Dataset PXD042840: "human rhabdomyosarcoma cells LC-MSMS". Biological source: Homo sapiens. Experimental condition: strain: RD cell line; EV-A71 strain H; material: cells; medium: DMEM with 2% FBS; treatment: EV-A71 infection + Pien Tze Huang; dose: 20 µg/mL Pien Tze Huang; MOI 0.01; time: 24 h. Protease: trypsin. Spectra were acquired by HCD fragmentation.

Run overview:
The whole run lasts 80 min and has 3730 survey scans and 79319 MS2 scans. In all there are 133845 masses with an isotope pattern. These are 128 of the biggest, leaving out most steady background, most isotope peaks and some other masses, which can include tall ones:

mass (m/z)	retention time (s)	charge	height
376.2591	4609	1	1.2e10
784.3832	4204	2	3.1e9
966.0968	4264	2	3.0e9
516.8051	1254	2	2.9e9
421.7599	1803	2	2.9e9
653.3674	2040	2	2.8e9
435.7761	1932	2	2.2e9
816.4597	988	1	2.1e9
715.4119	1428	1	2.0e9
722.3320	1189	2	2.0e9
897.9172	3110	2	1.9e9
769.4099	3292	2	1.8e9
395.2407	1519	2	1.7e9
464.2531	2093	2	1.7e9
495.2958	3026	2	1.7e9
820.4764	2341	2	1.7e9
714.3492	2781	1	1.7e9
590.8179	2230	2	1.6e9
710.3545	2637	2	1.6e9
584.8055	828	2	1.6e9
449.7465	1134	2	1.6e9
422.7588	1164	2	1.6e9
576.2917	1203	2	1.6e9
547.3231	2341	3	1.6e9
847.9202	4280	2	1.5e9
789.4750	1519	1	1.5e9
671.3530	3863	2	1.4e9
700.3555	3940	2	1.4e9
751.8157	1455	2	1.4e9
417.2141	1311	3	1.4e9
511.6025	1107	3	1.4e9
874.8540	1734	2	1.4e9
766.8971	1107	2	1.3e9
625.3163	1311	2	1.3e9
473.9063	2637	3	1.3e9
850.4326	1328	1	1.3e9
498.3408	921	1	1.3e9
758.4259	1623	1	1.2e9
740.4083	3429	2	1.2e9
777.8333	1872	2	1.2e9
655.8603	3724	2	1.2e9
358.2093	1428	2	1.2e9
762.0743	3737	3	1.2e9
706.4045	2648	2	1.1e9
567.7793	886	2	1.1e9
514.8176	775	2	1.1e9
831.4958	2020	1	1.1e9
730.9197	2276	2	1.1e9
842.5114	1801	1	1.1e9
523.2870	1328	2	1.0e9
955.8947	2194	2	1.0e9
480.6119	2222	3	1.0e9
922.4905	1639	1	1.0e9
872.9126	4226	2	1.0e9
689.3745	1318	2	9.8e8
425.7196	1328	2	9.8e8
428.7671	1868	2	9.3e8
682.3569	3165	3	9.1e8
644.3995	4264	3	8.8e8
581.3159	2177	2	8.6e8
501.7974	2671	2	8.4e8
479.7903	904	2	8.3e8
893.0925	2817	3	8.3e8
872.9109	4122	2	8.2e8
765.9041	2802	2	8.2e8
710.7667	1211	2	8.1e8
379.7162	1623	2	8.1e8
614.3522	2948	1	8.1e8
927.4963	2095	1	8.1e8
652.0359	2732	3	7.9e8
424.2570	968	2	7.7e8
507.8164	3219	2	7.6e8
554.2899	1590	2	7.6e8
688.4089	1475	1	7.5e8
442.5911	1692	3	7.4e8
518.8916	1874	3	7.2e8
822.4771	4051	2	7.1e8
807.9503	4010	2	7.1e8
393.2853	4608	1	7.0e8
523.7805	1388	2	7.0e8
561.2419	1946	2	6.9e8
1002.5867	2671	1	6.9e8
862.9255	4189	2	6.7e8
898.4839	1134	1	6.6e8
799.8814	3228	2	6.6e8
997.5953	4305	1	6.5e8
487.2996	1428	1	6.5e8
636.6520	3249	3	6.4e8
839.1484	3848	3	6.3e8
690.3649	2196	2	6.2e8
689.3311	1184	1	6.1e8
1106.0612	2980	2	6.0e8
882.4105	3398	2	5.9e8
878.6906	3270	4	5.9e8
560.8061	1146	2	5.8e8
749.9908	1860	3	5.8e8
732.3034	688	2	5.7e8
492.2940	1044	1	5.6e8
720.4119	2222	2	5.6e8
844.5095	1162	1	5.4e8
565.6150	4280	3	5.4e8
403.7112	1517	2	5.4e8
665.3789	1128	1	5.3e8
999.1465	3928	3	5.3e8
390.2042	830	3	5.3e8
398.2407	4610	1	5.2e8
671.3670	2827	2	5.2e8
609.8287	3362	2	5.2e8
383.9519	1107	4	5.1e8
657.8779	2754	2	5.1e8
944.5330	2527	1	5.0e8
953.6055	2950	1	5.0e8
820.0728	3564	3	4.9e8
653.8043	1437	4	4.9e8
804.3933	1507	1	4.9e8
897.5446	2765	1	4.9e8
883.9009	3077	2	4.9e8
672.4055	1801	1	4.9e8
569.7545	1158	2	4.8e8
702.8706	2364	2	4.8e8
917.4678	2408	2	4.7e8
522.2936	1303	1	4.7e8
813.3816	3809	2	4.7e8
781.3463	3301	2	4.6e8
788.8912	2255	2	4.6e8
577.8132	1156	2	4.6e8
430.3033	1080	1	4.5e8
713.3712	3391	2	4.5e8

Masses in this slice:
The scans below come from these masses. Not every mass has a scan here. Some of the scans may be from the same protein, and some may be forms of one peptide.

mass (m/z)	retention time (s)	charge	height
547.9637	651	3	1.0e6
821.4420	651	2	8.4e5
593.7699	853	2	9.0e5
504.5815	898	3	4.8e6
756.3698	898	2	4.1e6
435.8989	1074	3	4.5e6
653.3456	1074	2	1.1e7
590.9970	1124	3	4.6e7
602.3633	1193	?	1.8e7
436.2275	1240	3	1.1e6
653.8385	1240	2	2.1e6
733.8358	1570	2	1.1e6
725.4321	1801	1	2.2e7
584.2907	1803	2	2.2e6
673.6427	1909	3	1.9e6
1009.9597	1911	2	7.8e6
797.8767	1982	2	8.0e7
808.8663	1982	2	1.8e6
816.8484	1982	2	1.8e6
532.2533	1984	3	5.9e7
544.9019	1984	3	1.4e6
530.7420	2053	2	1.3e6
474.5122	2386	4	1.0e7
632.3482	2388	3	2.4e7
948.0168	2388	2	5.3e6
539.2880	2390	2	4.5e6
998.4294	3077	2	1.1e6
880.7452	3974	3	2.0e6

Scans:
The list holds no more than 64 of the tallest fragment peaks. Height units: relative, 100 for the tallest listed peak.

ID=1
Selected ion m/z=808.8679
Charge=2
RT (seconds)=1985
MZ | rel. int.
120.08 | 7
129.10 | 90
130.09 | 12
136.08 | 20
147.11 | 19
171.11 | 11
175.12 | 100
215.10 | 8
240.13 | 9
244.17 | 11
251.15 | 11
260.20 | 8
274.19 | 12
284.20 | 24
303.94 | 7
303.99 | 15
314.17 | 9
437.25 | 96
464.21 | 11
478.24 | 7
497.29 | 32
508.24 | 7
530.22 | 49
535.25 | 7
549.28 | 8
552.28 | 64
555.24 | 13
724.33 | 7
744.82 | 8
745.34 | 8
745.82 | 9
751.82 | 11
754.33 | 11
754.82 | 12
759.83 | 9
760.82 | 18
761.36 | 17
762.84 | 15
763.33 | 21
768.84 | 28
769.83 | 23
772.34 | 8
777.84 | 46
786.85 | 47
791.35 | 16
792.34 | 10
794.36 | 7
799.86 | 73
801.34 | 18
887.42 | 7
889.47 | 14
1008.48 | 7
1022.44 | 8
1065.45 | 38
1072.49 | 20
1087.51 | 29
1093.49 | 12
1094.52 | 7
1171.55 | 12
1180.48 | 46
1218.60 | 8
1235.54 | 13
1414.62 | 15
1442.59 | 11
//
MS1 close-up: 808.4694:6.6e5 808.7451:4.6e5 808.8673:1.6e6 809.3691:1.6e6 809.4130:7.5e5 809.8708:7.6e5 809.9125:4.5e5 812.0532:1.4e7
Ion assignments: y1 +R 175.12 | y2 +V 274.19 | y3 +Y 437.25 | y4 +D 552.28 | y8 1022.44 | y9^2 +S 555.24 | y12^2 +TYD 744.82 | b4 508.24 | b9 1065.45 | b10 +D 1180.48 | b12 +YV 1442.59 | y4-NH3 535.25 | a12 1414.62 | parent-H2O^2 799.86 | imm(Y) 136.08
Assignment: KTYDSYLGDDYVR, carrying a sodium ion in place of a proton (+21.982 Da) at an undetermined site (90%)
Protein: Serotransferrin (TF, Q29443, Bos taurus), a common contaminant

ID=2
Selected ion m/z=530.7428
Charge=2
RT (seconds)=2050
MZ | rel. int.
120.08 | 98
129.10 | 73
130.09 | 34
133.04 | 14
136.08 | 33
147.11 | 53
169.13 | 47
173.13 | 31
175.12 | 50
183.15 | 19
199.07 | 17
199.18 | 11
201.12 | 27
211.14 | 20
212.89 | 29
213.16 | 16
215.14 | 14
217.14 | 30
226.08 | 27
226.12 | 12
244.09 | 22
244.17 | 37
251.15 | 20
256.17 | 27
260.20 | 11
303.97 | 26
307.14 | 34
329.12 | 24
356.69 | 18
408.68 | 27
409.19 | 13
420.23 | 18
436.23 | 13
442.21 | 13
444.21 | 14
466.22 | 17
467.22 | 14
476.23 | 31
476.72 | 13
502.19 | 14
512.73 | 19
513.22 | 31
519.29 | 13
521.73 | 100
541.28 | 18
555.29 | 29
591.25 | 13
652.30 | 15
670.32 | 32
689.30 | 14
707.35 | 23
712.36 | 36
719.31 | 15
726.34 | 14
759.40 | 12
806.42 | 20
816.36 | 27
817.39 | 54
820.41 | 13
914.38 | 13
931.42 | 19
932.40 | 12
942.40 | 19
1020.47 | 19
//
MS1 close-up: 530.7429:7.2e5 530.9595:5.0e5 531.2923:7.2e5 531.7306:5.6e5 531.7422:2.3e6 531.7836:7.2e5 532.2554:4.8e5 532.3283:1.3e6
Ion assignments: y1 +K 147.11 | y2 +C[Carbamidomethyl] 307.14 | y3 +L 420.23 | y4 +V 519.29 | y5 +E[Cation:Na] 670.32 | y6 +F 817.39 | y6^2 409.19 | y7 +N 931.42 | y7^2 466.22 | b2 +EN 244.09 | b7 914.38 | y1-H2O 129.10 | y1-NH3 130.09 | y5-H2O 652.30 | b2-H2O 226.08 | parent-H2O^2 521.73 | imm(F) 120.08 | imm(C(cam)) 133.04
Assignment: ENFEVLC[Carbamidomethyl]K plus a sodium ion in place of a proton (+21.982 Da), site not determined (90%)
Protein: Serotransferrin (TF, Q29443, Bos taurus), a common contaminant

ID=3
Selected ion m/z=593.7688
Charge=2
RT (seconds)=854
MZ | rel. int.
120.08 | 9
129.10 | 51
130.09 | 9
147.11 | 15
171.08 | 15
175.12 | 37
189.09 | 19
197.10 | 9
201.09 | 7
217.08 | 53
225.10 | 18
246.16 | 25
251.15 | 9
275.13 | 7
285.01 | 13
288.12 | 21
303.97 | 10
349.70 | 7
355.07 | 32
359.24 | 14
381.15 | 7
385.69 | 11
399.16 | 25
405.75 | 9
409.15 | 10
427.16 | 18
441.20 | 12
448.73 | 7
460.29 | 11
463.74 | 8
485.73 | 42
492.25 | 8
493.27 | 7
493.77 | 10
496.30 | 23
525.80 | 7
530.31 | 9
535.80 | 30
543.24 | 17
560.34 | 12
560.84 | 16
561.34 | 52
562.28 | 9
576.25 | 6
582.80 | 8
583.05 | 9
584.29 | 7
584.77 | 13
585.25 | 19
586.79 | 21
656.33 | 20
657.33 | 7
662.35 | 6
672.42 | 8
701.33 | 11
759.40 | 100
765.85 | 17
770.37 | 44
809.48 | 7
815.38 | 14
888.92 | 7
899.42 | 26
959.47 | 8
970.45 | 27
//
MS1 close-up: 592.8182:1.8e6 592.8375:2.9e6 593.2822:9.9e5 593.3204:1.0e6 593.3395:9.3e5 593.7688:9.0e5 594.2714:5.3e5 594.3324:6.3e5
Ion assignments: y1 +R 175.12 | y2 +A 246.16 | y3 +L 359.24 | y4 +H 496.30 | y5 +C[Carbamidomethyl] 656.33 | y6 +N 770.37 | y6^2 385.69 | y7 +E 899.42 | y8 +A 970.45 | y8^2 485.73 | y9^2 +D 543.24 | b2 +TD 217.08 | b3 +A 288.12 | y7-H2O^2 441.20 | a2 189.09 | parent-NH3^2 585.25
Assignment: TDAENC[Carbamidomethyl]HLAR (99%)
Protein: Serotransferrin (TF, Q29443, Bos taurus), a common contaminant

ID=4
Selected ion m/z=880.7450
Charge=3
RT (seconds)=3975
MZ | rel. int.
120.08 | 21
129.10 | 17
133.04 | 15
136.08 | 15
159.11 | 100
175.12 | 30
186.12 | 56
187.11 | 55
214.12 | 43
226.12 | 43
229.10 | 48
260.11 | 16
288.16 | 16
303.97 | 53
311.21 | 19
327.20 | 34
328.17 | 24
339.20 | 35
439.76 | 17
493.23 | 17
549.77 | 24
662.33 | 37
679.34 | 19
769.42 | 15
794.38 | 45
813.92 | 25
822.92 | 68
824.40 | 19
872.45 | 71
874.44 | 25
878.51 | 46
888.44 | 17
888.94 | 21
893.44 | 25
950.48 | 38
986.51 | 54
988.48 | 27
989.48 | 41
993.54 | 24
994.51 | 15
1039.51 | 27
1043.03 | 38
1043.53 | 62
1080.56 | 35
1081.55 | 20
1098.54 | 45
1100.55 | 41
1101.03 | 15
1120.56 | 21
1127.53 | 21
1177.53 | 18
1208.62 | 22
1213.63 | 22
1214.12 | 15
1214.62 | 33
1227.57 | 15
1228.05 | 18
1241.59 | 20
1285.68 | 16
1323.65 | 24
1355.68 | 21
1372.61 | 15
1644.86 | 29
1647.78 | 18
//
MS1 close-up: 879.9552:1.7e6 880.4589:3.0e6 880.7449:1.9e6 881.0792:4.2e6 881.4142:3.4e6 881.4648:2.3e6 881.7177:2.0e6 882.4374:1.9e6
Ion assignments: y1 +R 175.12 | y7 878.51 | y7^2 439.76 | y8 +N[Deamidated] 993.54 | y9 +S 1080.56 | y10 +Q 1208.62 | y14^2 888.44 | y17^2 +TSN 1039.51 | y20^2 +TDC[Carbamidomethyl] 1227.57 | b2 +SV 187.11 | b3 +T 288.16 | a2 159.11 | imm(F) 120.08 | imm(C(cam)) 133.04 | y14^2 M+1 888.94
Assignment: SVTDC[Carbamidomethyl]TSNFC[Carbamidomethyl]LFQSN[Deamidated]SKDLLFR (90%)
Protein: Serotransferrin (TF, Q29443, Bos taurus), a common contaminant

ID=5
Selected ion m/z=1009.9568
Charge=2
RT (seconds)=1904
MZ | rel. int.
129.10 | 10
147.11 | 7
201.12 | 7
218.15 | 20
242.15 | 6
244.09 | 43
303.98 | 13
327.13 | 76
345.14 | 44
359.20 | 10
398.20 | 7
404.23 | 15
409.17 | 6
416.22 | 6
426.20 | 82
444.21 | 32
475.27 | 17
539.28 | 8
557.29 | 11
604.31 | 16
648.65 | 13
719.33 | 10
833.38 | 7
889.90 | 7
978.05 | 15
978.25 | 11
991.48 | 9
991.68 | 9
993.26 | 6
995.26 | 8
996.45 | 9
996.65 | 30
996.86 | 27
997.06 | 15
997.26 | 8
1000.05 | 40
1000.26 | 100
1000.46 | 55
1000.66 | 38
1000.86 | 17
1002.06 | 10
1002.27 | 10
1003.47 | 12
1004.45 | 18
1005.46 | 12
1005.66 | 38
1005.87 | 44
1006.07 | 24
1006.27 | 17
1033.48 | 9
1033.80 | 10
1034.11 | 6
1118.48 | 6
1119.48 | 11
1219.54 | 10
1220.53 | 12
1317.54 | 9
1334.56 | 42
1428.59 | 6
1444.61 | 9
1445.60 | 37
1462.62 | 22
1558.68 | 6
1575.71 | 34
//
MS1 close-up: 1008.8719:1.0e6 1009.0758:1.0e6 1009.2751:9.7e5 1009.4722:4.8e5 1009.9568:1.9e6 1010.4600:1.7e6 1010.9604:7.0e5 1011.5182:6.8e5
Ion assignments: y1 +K 147.11 | y2 +A 218.15 | y3 +W 404.23 | y4 +A 475.27 | y5 +E 604.31 | y6 +N[Deamidated] 719.33 | y7 +N 833.38 | y9 +GN 1004.45 | y10 +D 1119.48 | y11 +T 1220.53 | y12 +N 1334.56 | y13 +Q 1462.62 | y14 +I 1575.71 | b2 +DQ 244.09 | b3 +T 345.14 | b4 +V 444.21 | b5 +I 557.29 | y1-H2O 129.10 | y2-NH3 201.12 | y12-NH3 1317.54 | y13-H2O 1444.61 | y13-NH3 1445.60 | y14-NH3 1558.68 | b3-H2O 327.13 | b4-H2O 426.20 | b5-H2O 539.28 | a4 416.22 | internal IQ 242.15
Assignment: DQTVIQNTDGNNN[Deamidated]EAWAK (95%)
Protein: Serotransferrin (TF, Q29443, Bos taurus), a common contaminant

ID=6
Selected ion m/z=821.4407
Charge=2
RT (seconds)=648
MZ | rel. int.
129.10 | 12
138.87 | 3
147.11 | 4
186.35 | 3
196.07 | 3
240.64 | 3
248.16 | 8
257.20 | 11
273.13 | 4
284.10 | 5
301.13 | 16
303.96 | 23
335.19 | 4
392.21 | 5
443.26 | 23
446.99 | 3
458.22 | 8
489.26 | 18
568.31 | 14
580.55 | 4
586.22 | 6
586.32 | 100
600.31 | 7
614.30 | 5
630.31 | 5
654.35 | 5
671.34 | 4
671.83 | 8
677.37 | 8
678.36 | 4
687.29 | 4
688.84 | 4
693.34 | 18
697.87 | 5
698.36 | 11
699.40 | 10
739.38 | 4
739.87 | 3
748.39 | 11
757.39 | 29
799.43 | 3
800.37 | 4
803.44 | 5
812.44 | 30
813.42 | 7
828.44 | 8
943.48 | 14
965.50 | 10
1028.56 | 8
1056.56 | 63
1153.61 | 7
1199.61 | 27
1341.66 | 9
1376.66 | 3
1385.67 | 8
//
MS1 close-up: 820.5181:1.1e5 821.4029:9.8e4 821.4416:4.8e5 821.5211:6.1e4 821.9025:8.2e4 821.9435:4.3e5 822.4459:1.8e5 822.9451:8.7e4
Ion assignments: y1 +K 147.11 | y2 +T 248.16 | y3 +S 335.19 | y4 +G 392.21 | y5 +P 489.26 | y6 +P 586.32 | y7 +L 699.40 | y8 +E 828.44 | y9 +H 965.50 | y11 +PH 1199.61 | y11^2 600.31 | y13 +GE 1385.67 | y13^2 693.34 | y14^2 +K 757.39 | b2 +KK 257.20 | b4 +GE 443.26 | b6 +PH 677.37 | b8 +HE 943.48 | b9 +L 1056.56 | b10 +P 1153.61 | b12^2 +PG 654.35 | b14^2 +ST 748.39 | y1-H2O 129.10 | y6-H2O 568.31 | b14-H2O^2 739.38 | b14-NH3^2 739.87 | a9 1028.56 | parent-H2O^2 812.44 | internal PHHEL 614.30
Assignment: KKGEPHHELPPGSTK (99%)
Protein: Cellular tumor antigen p53 (TP53, P04637)

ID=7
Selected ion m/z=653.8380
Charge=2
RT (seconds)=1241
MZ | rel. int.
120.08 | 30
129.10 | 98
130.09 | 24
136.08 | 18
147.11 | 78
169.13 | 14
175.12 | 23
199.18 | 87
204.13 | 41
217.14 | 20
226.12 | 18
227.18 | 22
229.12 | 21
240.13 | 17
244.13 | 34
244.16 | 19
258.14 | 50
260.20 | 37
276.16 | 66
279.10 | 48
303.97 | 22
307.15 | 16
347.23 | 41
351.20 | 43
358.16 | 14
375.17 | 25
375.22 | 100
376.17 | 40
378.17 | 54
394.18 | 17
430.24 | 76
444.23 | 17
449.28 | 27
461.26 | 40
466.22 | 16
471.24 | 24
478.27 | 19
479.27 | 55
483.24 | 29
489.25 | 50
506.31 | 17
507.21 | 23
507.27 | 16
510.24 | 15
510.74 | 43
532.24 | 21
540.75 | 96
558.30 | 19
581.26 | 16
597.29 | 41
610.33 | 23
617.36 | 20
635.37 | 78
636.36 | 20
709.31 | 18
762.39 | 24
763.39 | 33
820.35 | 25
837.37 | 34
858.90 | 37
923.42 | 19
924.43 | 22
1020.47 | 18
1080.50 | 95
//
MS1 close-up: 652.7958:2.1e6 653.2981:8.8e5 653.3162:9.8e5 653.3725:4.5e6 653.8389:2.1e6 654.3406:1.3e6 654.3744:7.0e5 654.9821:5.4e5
Ion assignments: y1 +K 147.11 | y2 +G 204.13 | y3 +F 351.20 | y4 +D 466.22 | y5 +D 581.26 | y6 +Q 709.31 | y7 +Q 837.37 | y8^2 +K 483.24 | y9 +N[Deamidated] 1080.50 | y9^2 540.75 | y10^2 +L 597.29 | b2 +IL 227.18 | y1-H2O 129.10 | y1-NH3 130.09 | y7-NH3 820.35 | y9-NH3^2 532.24 | a2 199.18 | imm(F) 120.08
Assignment: ILN[Deamidated]KQQDDFGK (99%)
Protein: Serotransferrin (TF, Q29443, Bos taurus), a common contaminant

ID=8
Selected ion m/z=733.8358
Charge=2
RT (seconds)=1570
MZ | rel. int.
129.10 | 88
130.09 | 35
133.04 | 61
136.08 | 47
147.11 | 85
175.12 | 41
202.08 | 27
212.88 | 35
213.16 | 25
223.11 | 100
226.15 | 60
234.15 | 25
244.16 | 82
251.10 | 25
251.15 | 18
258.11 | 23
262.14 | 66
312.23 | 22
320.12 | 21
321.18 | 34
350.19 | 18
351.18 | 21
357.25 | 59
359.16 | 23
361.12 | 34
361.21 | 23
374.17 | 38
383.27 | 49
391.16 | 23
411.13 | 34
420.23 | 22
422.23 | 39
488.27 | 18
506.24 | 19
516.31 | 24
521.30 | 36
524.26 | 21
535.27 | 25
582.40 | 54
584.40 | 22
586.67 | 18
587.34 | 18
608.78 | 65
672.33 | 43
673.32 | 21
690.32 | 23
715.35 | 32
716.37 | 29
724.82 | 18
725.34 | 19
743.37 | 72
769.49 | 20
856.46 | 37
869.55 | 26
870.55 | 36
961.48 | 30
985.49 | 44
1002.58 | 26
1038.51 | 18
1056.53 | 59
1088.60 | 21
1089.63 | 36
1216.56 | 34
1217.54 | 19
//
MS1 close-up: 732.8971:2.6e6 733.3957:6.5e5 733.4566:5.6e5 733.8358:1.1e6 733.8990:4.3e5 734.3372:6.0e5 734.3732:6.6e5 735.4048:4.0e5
Ion assignments: y1 +K 147.11 | y2 +S 234.15 | y3 +S 321.18 | y5 +N[Deamidated]V 535.27 | y6 +H 672.33 | y7 +A 743.37 | y8 +I 856.46 | y9 +E 985.49 | y10 +A 1056.53 | y11 +C[Carbamidomethyl] 1216.56 | y11^2 608.78 | y12^2 +Y 690.32 | b2 +SY 251.10 | b3 +C[Carbamidomethyl] 411.13 | y1-H2O 129.10 | y1-NH3 130.09 | a2 223.11 | parent-H2O^2 724.82 | internal C[Carbamidomethyl]AE 361.12 | imm(C(cam)) 133.04 | imm(Y) 136.08
Assignment: SYC[Carbamidomethyl]AEIAHN[Deamidated]VSSK (95%)
Protein: Large ribosomal subunit protein eL32 (RPL32, P62910)

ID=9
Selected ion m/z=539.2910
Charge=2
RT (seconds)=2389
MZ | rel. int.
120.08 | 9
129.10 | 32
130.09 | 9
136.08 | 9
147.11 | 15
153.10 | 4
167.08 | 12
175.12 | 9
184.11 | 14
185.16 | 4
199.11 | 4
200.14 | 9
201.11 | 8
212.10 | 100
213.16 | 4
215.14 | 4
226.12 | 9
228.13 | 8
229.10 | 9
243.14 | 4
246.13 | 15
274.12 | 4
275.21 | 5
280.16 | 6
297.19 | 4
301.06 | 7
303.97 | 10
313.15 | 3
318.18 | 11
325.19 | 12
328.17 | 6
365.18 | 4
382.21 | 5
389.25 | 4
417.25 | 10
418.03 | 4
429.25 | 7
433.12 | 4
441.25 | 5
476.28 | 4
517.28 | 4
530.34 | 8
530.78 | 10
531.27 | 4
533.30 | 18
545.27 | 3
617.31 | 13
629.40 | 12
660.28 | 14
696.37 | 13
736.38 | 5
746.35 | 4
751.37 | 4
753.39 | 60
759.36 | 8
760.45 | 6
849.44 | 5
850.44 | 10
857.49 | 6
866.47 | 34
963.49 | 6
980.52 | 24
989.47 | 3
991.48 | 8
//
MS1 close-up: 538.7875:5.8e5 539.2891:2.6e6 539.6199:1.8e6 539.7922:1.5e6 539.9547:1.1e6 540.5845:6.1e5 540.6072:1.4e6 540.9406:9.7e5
Ion assignments: y1 +K 147.11 | y2 +K 275.21 | y3 +N 389.25 | y4 +S 476.28 | y5 +G 533.30 | y6 +Y 696.37 | y7 +G 753.39 | y8 +I 866.47 | y9 +N 980.52 | b2 +PN 212.10 | b3 +I 325.19 | b4 +G 382.21 | y1-H2O 129.10 | y1-NH3 130.09 | y9-NH3 963.49 | b4-NH3 365.18 | a2 184.11 | a3 297.19 | parent-NH3^2 530.78 | internal NI-CO 200.14 | internal NI 228.13 | internal NK 243.14 | imm(Y) 136.08
Assignment: PNIGYGSNKK (99%)
Protein: Large ribosomal subunit protein eL32 (RPL32, P62910)

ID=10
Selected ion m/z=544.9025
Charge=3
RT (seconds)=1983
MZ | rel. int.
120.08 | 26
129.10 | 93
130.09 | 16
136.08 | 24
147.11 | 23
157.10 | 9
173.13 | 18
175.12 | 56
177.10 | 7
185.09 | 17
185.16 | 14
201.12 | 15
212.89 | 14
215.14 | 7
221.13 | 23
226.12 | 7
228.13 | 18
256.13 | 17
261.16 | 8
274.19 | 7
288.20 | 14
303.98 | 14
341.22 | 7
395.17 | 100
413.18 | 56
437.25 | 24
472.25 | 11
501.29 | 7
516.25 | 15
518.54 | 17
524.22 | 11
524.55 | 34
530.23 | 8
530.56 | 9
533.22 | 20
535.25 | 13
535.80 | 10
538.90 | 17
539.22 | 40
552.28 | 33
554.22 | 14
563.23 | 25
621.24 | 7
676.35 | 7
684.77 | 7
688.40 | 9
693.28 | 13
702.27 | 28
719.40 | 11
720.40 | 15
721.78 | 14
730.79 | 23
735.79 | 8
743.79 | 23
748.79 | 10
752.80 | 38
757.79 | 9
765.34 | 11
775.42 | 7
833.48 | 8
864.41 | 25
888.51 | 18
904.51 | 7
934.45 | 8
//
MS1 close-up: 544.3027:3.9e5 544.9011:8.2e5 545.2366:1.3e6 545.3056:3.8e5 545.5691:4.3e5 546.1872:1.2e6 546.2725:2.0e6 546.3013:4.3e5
Relative to scan 1, the neutral mass is about 15.96 Da heavier. The peaks in common include scan 1's y1, y2, y3 and y4. Moved by the same mass, divided by the ion's charge: scan 1's y12^2 to 752.80.
Ion assignments: y1 +R 175.12 | y2 +V 274.19 | y3 +Y 437.25 | y4 +D 552.28 | y11^2 702.27 | y12^2 +T 752.80 | y4-NH3 535.25 | y12-H2O^2 743.79 | parent-H2O^3 538.90 | parent-NH3^3 539.22 | imm(Y) 136.08
Assignment: KTYDSYLGDDYVR with a calcium ion in place of two protons (+37.947 Da); the site is not settled (90%)
Protein: Serotransferrin (TF, Q29443, Bos taurus), a common contaminant

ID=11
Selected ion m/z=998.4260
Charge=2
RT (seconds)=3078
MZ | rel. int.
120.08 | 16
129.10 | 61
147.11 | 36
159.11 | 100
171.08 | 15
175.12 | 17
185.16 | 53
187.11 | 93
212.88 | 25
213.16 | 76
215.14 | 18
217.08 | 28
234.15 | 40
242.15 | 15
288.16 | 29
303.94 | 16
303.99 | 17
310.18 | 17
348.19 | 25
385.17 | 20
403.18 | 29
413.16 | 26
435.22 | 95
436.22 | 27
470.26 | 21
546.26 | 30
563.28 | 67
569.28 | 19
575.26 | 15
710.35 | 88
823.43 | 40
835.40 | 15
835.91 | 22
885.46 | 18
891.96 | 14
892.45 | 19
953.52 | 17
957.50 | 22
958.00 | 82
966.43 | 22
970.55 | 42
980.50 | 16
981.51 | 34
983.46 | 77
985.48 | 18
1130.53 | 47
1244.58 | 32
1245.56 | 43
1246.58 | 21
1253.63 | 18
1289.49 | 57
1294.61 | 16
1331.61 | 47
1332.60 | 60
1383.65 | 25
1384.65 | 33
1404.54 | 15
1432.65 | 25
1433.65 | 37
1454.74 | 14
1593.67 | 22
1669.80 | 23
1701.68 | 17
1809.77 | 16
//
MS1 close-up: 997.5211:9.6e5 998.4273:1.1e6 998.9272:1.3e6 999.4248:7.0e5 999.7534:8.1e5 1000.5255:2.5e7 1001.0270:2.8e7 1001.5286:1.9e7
Ion assignments: y1 +K 147.11 | y2 +S 234.15 | y3 +N 348.19 | y4 +S 435.22 | y5 +Q 563.28 | y6 +F 710.35 | y7 +L 823.43 | y8 +C[Carbamidomethyl] 983.46 | y9 +F 1130.53 | y10 +N[Deamidated] 1245.56 | y11 +S 1332.60 | y12 +T 1433.65 | y13 +C[Carbamidomethyl] 1593.67 | y15 +TD 1809.77 | b2 +SV 187.11 | b3 +T 288.16 | b4 +D 403.18 | y1-H2O 129.10 | y5-NH3 546.26 | y8-NH3 966.43 | b4-H2O 385.17 | a2 159.11 | internal TD 217.08 | imm(F) 120.08
Assignment: SVTDC[Carbamidomethyl]TSN[Deamidated]FC[Carbamidomethyl]LFQSNSK (95%)
Protein: Serotransferrin (TF, Q29443, Bos taurus), a common contaminant

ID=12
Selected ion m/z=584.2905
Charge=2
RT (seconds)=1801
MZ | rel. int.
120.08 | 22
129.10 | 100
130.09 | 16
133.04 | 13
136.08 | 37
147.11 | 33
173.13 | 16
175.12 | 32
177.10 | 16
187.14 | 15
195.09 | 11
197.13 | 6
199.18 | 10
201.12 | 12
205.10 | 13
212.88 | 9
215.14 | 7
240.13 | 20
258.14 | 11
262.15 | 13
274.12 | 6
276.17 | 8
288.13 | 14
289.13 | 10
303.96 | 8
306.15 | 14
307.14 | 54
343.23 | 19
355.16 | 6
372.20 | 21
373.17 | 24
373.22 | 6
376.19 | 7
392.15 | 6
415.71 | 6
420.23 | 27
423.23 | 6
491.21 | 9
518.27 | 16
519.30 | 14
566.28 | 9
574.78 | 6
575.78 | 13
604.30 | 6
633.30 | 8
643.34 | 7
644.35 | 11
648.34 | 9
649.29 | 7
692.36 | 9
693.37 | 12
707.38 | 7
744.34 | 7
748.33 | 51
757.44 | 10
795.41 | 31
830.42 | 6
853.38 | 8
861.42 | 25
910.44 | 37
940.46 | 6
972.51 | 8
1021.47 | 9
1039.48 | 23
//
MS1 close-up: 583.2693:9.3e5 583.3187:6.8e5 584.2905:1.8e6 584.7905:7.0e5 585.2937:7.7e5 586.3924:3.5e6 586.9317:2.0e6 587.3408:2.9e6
Relative to scan 2, this peptide measures about 107.10 Da heavier. The peaks in common include scan 2's y1, y2, y3 and y4. Moved by the same mass: that scan's b7 to 1021.47 (b8 here).
Ion assignments: y1 +K 147.11 | y2 +C[Carbamidomethyl] 307.14 | y3 +L 420.23 | y4 +V 519.30 | y5 +E 648.34 | y6 +F 795.41 | y7 +N[Deamidated] 910.44 | y8 +E 1039.48 | b2 +KE 258.14 | b3 +N[Deamidated] 373.17 | b5 +FE 649.29 | b8 +VLC[Carbamidomethyl] 1021.47 | y1-H2O 129.10 | y1-NH3 130.09 | y2-H2O 289.13 | b2-H2O 240.13 | b3-H2O 355.16 | parent-NH3^2 575.78 | internal FEV 376.19 | internal EN[Deamidated]F 392.15 | internal N[Deamidated]FEV 491.21 | imm(F) 120.08 | imm(C(cam)) 133.04
Assignment: KEN[Deamidated]FEVLC[Carbamidomethyl]K (99%)
Protein: Serotransferrin (TF, Q29443, Bos taurus), a common contaminant

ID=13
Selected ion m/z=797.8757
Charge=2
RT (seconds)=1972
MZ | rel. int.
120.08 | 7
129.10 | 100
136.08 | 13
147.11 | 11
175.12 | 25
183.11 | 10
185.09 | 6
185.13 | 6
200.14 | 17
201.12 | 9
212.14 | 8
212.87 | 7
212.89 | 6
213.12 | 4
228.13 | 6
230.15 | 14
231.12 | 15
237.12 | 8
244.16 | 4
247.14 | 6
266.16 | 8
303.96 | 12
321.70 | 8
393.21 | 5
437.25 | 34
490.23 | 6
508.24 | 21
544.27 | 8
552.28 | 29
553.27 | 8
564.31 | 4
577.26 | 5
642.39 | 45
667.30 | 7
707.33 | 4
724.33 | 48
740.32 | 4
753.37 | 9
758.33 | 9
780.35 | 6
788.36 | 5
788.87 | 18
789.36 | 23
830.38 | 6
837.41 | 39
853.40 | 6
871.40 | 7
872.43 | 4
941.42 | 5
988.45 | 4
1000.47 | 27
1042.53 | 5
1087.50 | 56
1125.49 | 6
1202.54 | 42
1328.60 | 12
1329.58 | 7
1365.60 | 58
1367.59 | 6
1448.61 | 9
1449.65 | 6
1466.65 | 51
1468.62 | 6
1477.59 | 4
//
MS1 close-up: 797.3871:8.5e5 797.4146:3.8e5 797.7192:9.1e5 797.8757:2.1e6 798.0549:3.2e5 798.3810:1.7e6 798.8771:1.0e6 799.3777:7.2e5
Compared with scan 1, the neutral mass is about 21.98 Da lighter. Recurring here: that scan's b4, y1, y3 and y4. Shifted by that mass: that scan's y8 to 1000.47.
Ion assignments: y1 +R 175.12 | y3 +YV 437.25 | y4 +D 552.28 | y5 +D 667.30 | y6 +G 724.33 | y7 +L 837.41 | y8 +Y 1000.47 | y9 +S 1087.50 | y10 +D 1202.54 | y11 +Y 1365.60 | y12 +T 1466.65 | b2 +KT 230.15 | b3 +Y 393.21 | b4 +D 508.24 | b6 +SY 758.33 | b2-H2O 212.14 | b2-NH3 213.12 | b4-H2O 490.23 | b5-H2O 577.26 | b6-H2O 740.32 | b7-H2O 853.40 | parent-H2O^2 788.87 | parent-NH3^2 789.36 | imm(Y) 136.08
Assignment: KTYDSYLGDDYVR (99%)
Protein: Serotransferrin (TF, Q29443, Bos taurus), a common contaminant

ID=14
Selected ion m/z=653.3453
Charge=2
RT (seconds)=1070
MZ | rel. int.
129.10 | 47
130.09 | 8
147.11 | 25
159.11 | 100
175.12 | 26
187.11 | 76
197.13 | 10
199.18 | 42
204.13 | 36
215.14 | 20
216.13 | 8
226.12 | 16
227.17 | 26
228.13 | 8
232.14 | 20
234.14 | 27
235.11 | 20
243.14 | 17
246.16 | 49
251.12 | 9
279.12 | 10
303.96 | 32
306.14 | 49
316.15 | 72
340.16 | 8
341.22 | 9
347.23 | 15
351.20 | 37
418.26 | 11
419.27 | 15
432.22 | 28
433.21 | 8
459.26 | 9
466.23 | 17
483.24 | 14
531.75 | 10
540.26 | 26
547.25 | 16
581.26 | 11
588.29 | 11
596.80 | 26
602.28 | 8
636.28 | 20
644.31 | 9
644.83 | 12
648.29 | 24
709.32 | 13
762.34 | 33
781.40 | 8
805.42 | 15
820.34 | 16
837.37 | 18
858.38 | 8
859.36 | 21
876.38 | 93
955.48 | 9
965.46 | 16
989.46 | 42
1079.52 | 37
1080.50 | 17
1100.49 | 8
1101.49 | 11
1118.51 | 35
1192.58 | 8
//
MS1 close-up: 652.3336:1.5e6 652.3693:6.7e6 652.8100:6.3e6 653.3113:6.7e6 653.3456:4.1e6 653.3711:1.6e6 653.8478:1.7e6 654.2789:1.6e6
Against scan 7, the neutral mass is about 0.99 Da lighter. Recurring here: that scan's y1, y2, y3, y4, y5, y6, y7 and y8^2. Moved by the same mass, divided by the ion's charge: scan 7's y9 to 1079.52, y9^2 to 540.26, y10^2 to 596.80.
Ion assignments: y1 +K 147.11 | y2 +G 204.13 | y3 +F 351.20 | y4 +D 466.23 | y5 +D 581.26 | y6 +Q 709.32 | y7 +Q 837.37 | y8 +K 965.46 | y8^2 483.24 | y9 +N 1079.52 | y9^2 540.26 | y10 +L 1192.58 | y10^2 596.80 | b2 +IL 227.17 | b3 +N 341.22 | b8 955.48 | y1-H2O 129.10 | y1-NH3 130.09 | y2-NH3 187.11 | y7-NH3 820.34 | y9-NH3^2 531.75 | y10-NH3^2 588.29 | a2 199.18 | parent-NH3^2 644.83
Assignment: ILNKQQDDFGK (99%)
Protein: Serotransferrin (TF, Q29443, Bos taurus), a common contaminant

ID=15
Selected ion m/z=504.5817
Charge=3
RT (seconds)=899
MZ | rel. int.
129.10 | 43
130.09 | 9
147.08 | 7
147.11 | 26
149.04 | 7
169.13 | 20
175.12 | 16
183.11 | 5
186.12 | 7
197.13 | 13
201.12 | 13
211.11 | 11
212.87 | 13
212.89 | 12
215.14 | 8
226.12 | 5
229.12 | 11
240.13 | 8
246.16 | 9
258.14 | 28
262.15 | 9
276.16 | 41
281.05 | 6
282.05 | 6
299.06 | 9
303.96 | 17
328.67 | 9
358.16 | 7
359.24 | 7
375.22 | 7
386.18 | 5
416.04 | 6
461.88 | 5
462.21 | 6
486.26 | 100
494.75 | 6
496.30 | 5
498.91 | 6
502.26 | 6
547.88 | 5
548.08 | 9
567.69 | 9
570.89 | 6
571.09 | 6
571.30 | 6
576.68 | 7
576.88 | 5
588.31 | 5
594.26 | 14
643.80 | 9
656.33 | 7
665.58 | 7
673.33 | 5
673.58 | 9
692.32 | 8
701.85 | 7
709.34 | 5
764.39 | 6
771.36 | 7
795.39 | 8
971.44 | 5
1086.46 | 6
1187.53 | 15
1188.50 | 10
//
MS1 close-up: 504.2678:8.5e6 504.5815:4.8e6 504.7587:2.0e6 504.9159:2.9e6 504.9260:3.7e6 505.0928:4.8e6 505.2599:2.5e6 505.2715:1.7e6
Against scan 3, this peptide measures about 325.20 Da heavier. The peaks in common include that scan's y1, y2, y3, y4 and y5.
Ion assignments: y1 +R 175.12 | y2 +A 246.16 | y3 +L 359.24 | y4 +H 496.30 | y5 +C[Carbamidomethyl] 656.33 | y5^2 328.67 | y6 +N[Deamidated] 771.36 | y6^2 386.18 | y8 +AE 971.44 | y9 +D 1086.46 | y10 +T 1187.53 | y10^2 594.26 | y11^2 +V 643.80 | y12^2 +P 692.32 | y12^3 461.88 | b5-H2O^2 262.15 | parent-NH3^3 498.91 | y12^3 M+1 462.21
Assignment: KPVTDAEN[Deamidated]C[Carbamidomethyl]HLAR (99%)
Protein: Serotransferrin (TF, Q29443, Bos taurus), a common contaminant

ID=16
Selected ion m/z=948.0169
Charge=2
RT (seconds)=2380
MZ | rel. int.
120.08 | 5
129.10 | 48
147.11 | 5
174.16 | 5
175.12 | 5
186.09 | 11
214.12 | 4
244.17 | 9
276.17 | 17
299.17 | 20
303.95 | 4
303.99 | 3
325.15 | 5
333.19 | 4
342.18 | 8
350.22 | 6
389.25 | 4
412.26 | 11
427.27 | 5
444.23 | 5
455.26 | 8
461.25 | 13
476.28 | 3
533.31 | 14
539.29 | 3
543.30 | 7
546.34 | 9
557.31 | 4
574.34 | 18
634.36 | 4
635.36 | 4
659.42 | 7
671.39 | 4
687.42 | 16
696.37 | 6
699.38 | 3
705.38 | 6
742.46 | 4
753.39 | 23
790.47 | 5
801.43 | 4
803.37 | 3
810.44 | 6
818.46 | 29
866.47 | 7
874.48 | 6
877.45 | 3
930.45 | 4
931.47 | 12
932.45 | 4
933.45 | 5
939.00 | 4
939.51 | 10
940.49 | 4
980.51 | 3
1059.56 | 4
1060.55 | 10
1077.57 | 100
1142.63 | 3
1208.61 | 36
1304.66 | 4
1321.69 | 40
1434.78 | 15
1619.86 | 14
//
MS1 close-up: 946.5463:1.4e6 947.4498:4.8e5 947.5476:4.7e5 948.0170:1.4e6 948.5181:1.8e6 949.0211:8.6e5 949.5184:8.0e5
Against scan 9, this peptide measures about 817.45 Da heavier. Recurring here: that scan's y1, y3, y4, y5, y6, y7, y8 and y9. Shifted by that mass: scan 9's b3 to 1142.63 (b10 here).
Ion assignments: y1 +K 147.11 | y3 +NK 389.25 | y4 +S 476.28 | y5 +G 533.31 | y6 +Y 696.37 | y7 +G 753.39 | y8 +I 866.47 | y9 +N 980.51 | y10 +P 1077.57 | y10^2 539.29 | y11 +M 1208.61 | y12 +L 1321.69 | y13 +I 1434.78 | y15 +GQ 1619.86 | y15^2 810.44 | y16^2 +K 874.48 | b2 +FK 276.17 | b3 +G 333.19 | b4 +Q 461.25 | b5 +I 574.34 | b6 +L 687.42 | b7 +M 818.46 | b10 +PNI 1142.63 | y1-H2O 129.10 | y10-H2O 1059.56 | y10-NH3 1060.55 | y12-NH3 1304.66 | b4-NH3 444.23 | b5-NH3 557.31 | b7-NH3 801.43 | a5 546.34 | a6 659.42 | a7 790.47 | parent-H2O^2 939.00 | parent-NH3^2 939.51 | internal GQ 186.09 | internal GQI 299.17 | internal GQIL 412.26 | internal KGQI 427.27 | imm(F) 120.08
Assignment: FKGQILMPNIGYGSNKK (99%)
Protein: Large ribosomal subunit protein eL32 (RPL32, P62910)

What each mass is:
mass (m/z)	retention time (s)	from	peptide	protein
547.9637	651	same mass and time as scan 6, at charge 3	KKGEPHHELPPGSTK	TP53
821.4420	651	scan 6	KKGEPHHELPPGSTK	TP53
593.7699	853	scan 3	TDAENC[Carbamidomethyl]HLAR	TF of Bos taurus, a contaminant
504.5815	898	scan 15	KPVTDAEN[Deamidated]C[Carbamidomethyl]HLAR	TF of Bos taurus, a contaminant
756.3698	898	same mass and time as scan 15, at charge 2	KPVTDAEN[Deamidated]C[Carbamidomethyl]HLAR	TF of Bos taurus, a contaminant
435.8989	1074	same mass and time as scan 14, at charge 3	ILNKQQDDFGK	TF of Bos taurus, a contaminant
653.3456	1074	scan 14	ILNKQQDDFGK	TF of Bos taurus, a contaminant
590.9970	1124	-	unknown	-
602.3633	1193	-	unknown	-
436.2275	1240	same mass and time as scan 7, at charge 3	ILN[Deamidated]KQQDDFGK	TF of Bos taurus, a contaminant
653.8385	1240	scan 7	ILN[Deamidated]KQQDDFGK	TF of Bos taurus, a contaminant
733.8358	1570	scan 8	SYC[Carbamidomethyl]AEIAHN[Deamidated]VSSK	RPL32
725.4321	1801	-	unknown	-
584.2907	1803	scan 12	KEN[Deamidated]FEVLC[Carbamidomethyl]K	TF of Bos taurus, a contaminant
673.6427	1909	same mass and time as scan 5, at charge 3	DQTVIQNTDGNNN[Deamidated]EAWAK	TF of Bos taurus, a contaminant
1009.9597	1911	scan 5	DQTVIQNTDGNNN[Deamidated]EAWAK	TF of Bos taurus, a contaminant
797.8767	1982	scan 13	KTYDSYLGDDYVR	TF of Bos taurus, a contaminant
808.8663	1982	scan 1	KTYDSYLGDDYVR, carrying a sodium ion in place of a proton (+21.982 Da) at an undetermined site	TF of Bos taurus, a contaminant
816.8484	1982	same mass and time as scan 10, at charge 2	KTYDSYLGDDYVR with a calcium ion in place of two protons (+37.947 Da) (unlocalised)	TF of Bos taurus, a contaminant
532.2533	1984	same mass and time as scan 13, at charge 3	KTYDSYLGDDYVR	TF of Bos taurus, a contaminant
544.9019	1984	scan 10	KTYDSYLGDDYVR with a calcium ion in place of two protons (+37.947 Da) (unlocalised)	TF of Bos taurus, a contaminant
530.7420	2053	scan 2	ENFEVLC[Carbamidomethyl]K with a sodium ion in place of a proton (+21.982 Da) (unlocalised)	TF of Bos taurus, a contaminant
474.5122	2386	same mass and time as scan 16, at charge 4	FKGQILMPNIGYGSNKK	RPL32
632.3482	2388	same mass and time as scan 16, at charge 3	FKGQILMPNIGYGSNKK	RPL32
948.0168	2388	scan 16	FKGQILMPNIGYGSNKK	RPL32
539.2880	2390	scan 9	PNIGYGSNKK	RPL32
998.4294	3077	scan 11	SVTDC[Carbamidomethyl]TSN[Deamidated]FC[Carbamidomethyl]LFQSNSK	TF of Bos taurus, a contaminant
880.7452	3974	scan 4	SVTDC[Carbamidomethyl]TSNFC[Carbamidomethyl]LFQSN[Deamidated]SKDLLFR	TF of Bos taurus, a contaminant

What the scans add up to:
- Scans 1, 2, 3, 4, 5, 7, 10, 11, 12, 13, 14 and 15: 9 peptides of Serotransferrin (TF, Q29443, Bos taurus), a common contaminant. These scans cover residues 561-578, 582-590, 595-607, 626-658 and 670-682 of its 704 residues.
- Scans 8, 9 and 16: 3 peptides of Large ribosomal subunit protein eL32 (RPL32, P62910). These scans cover residues 49-65 and 94-106 of its 135 residues.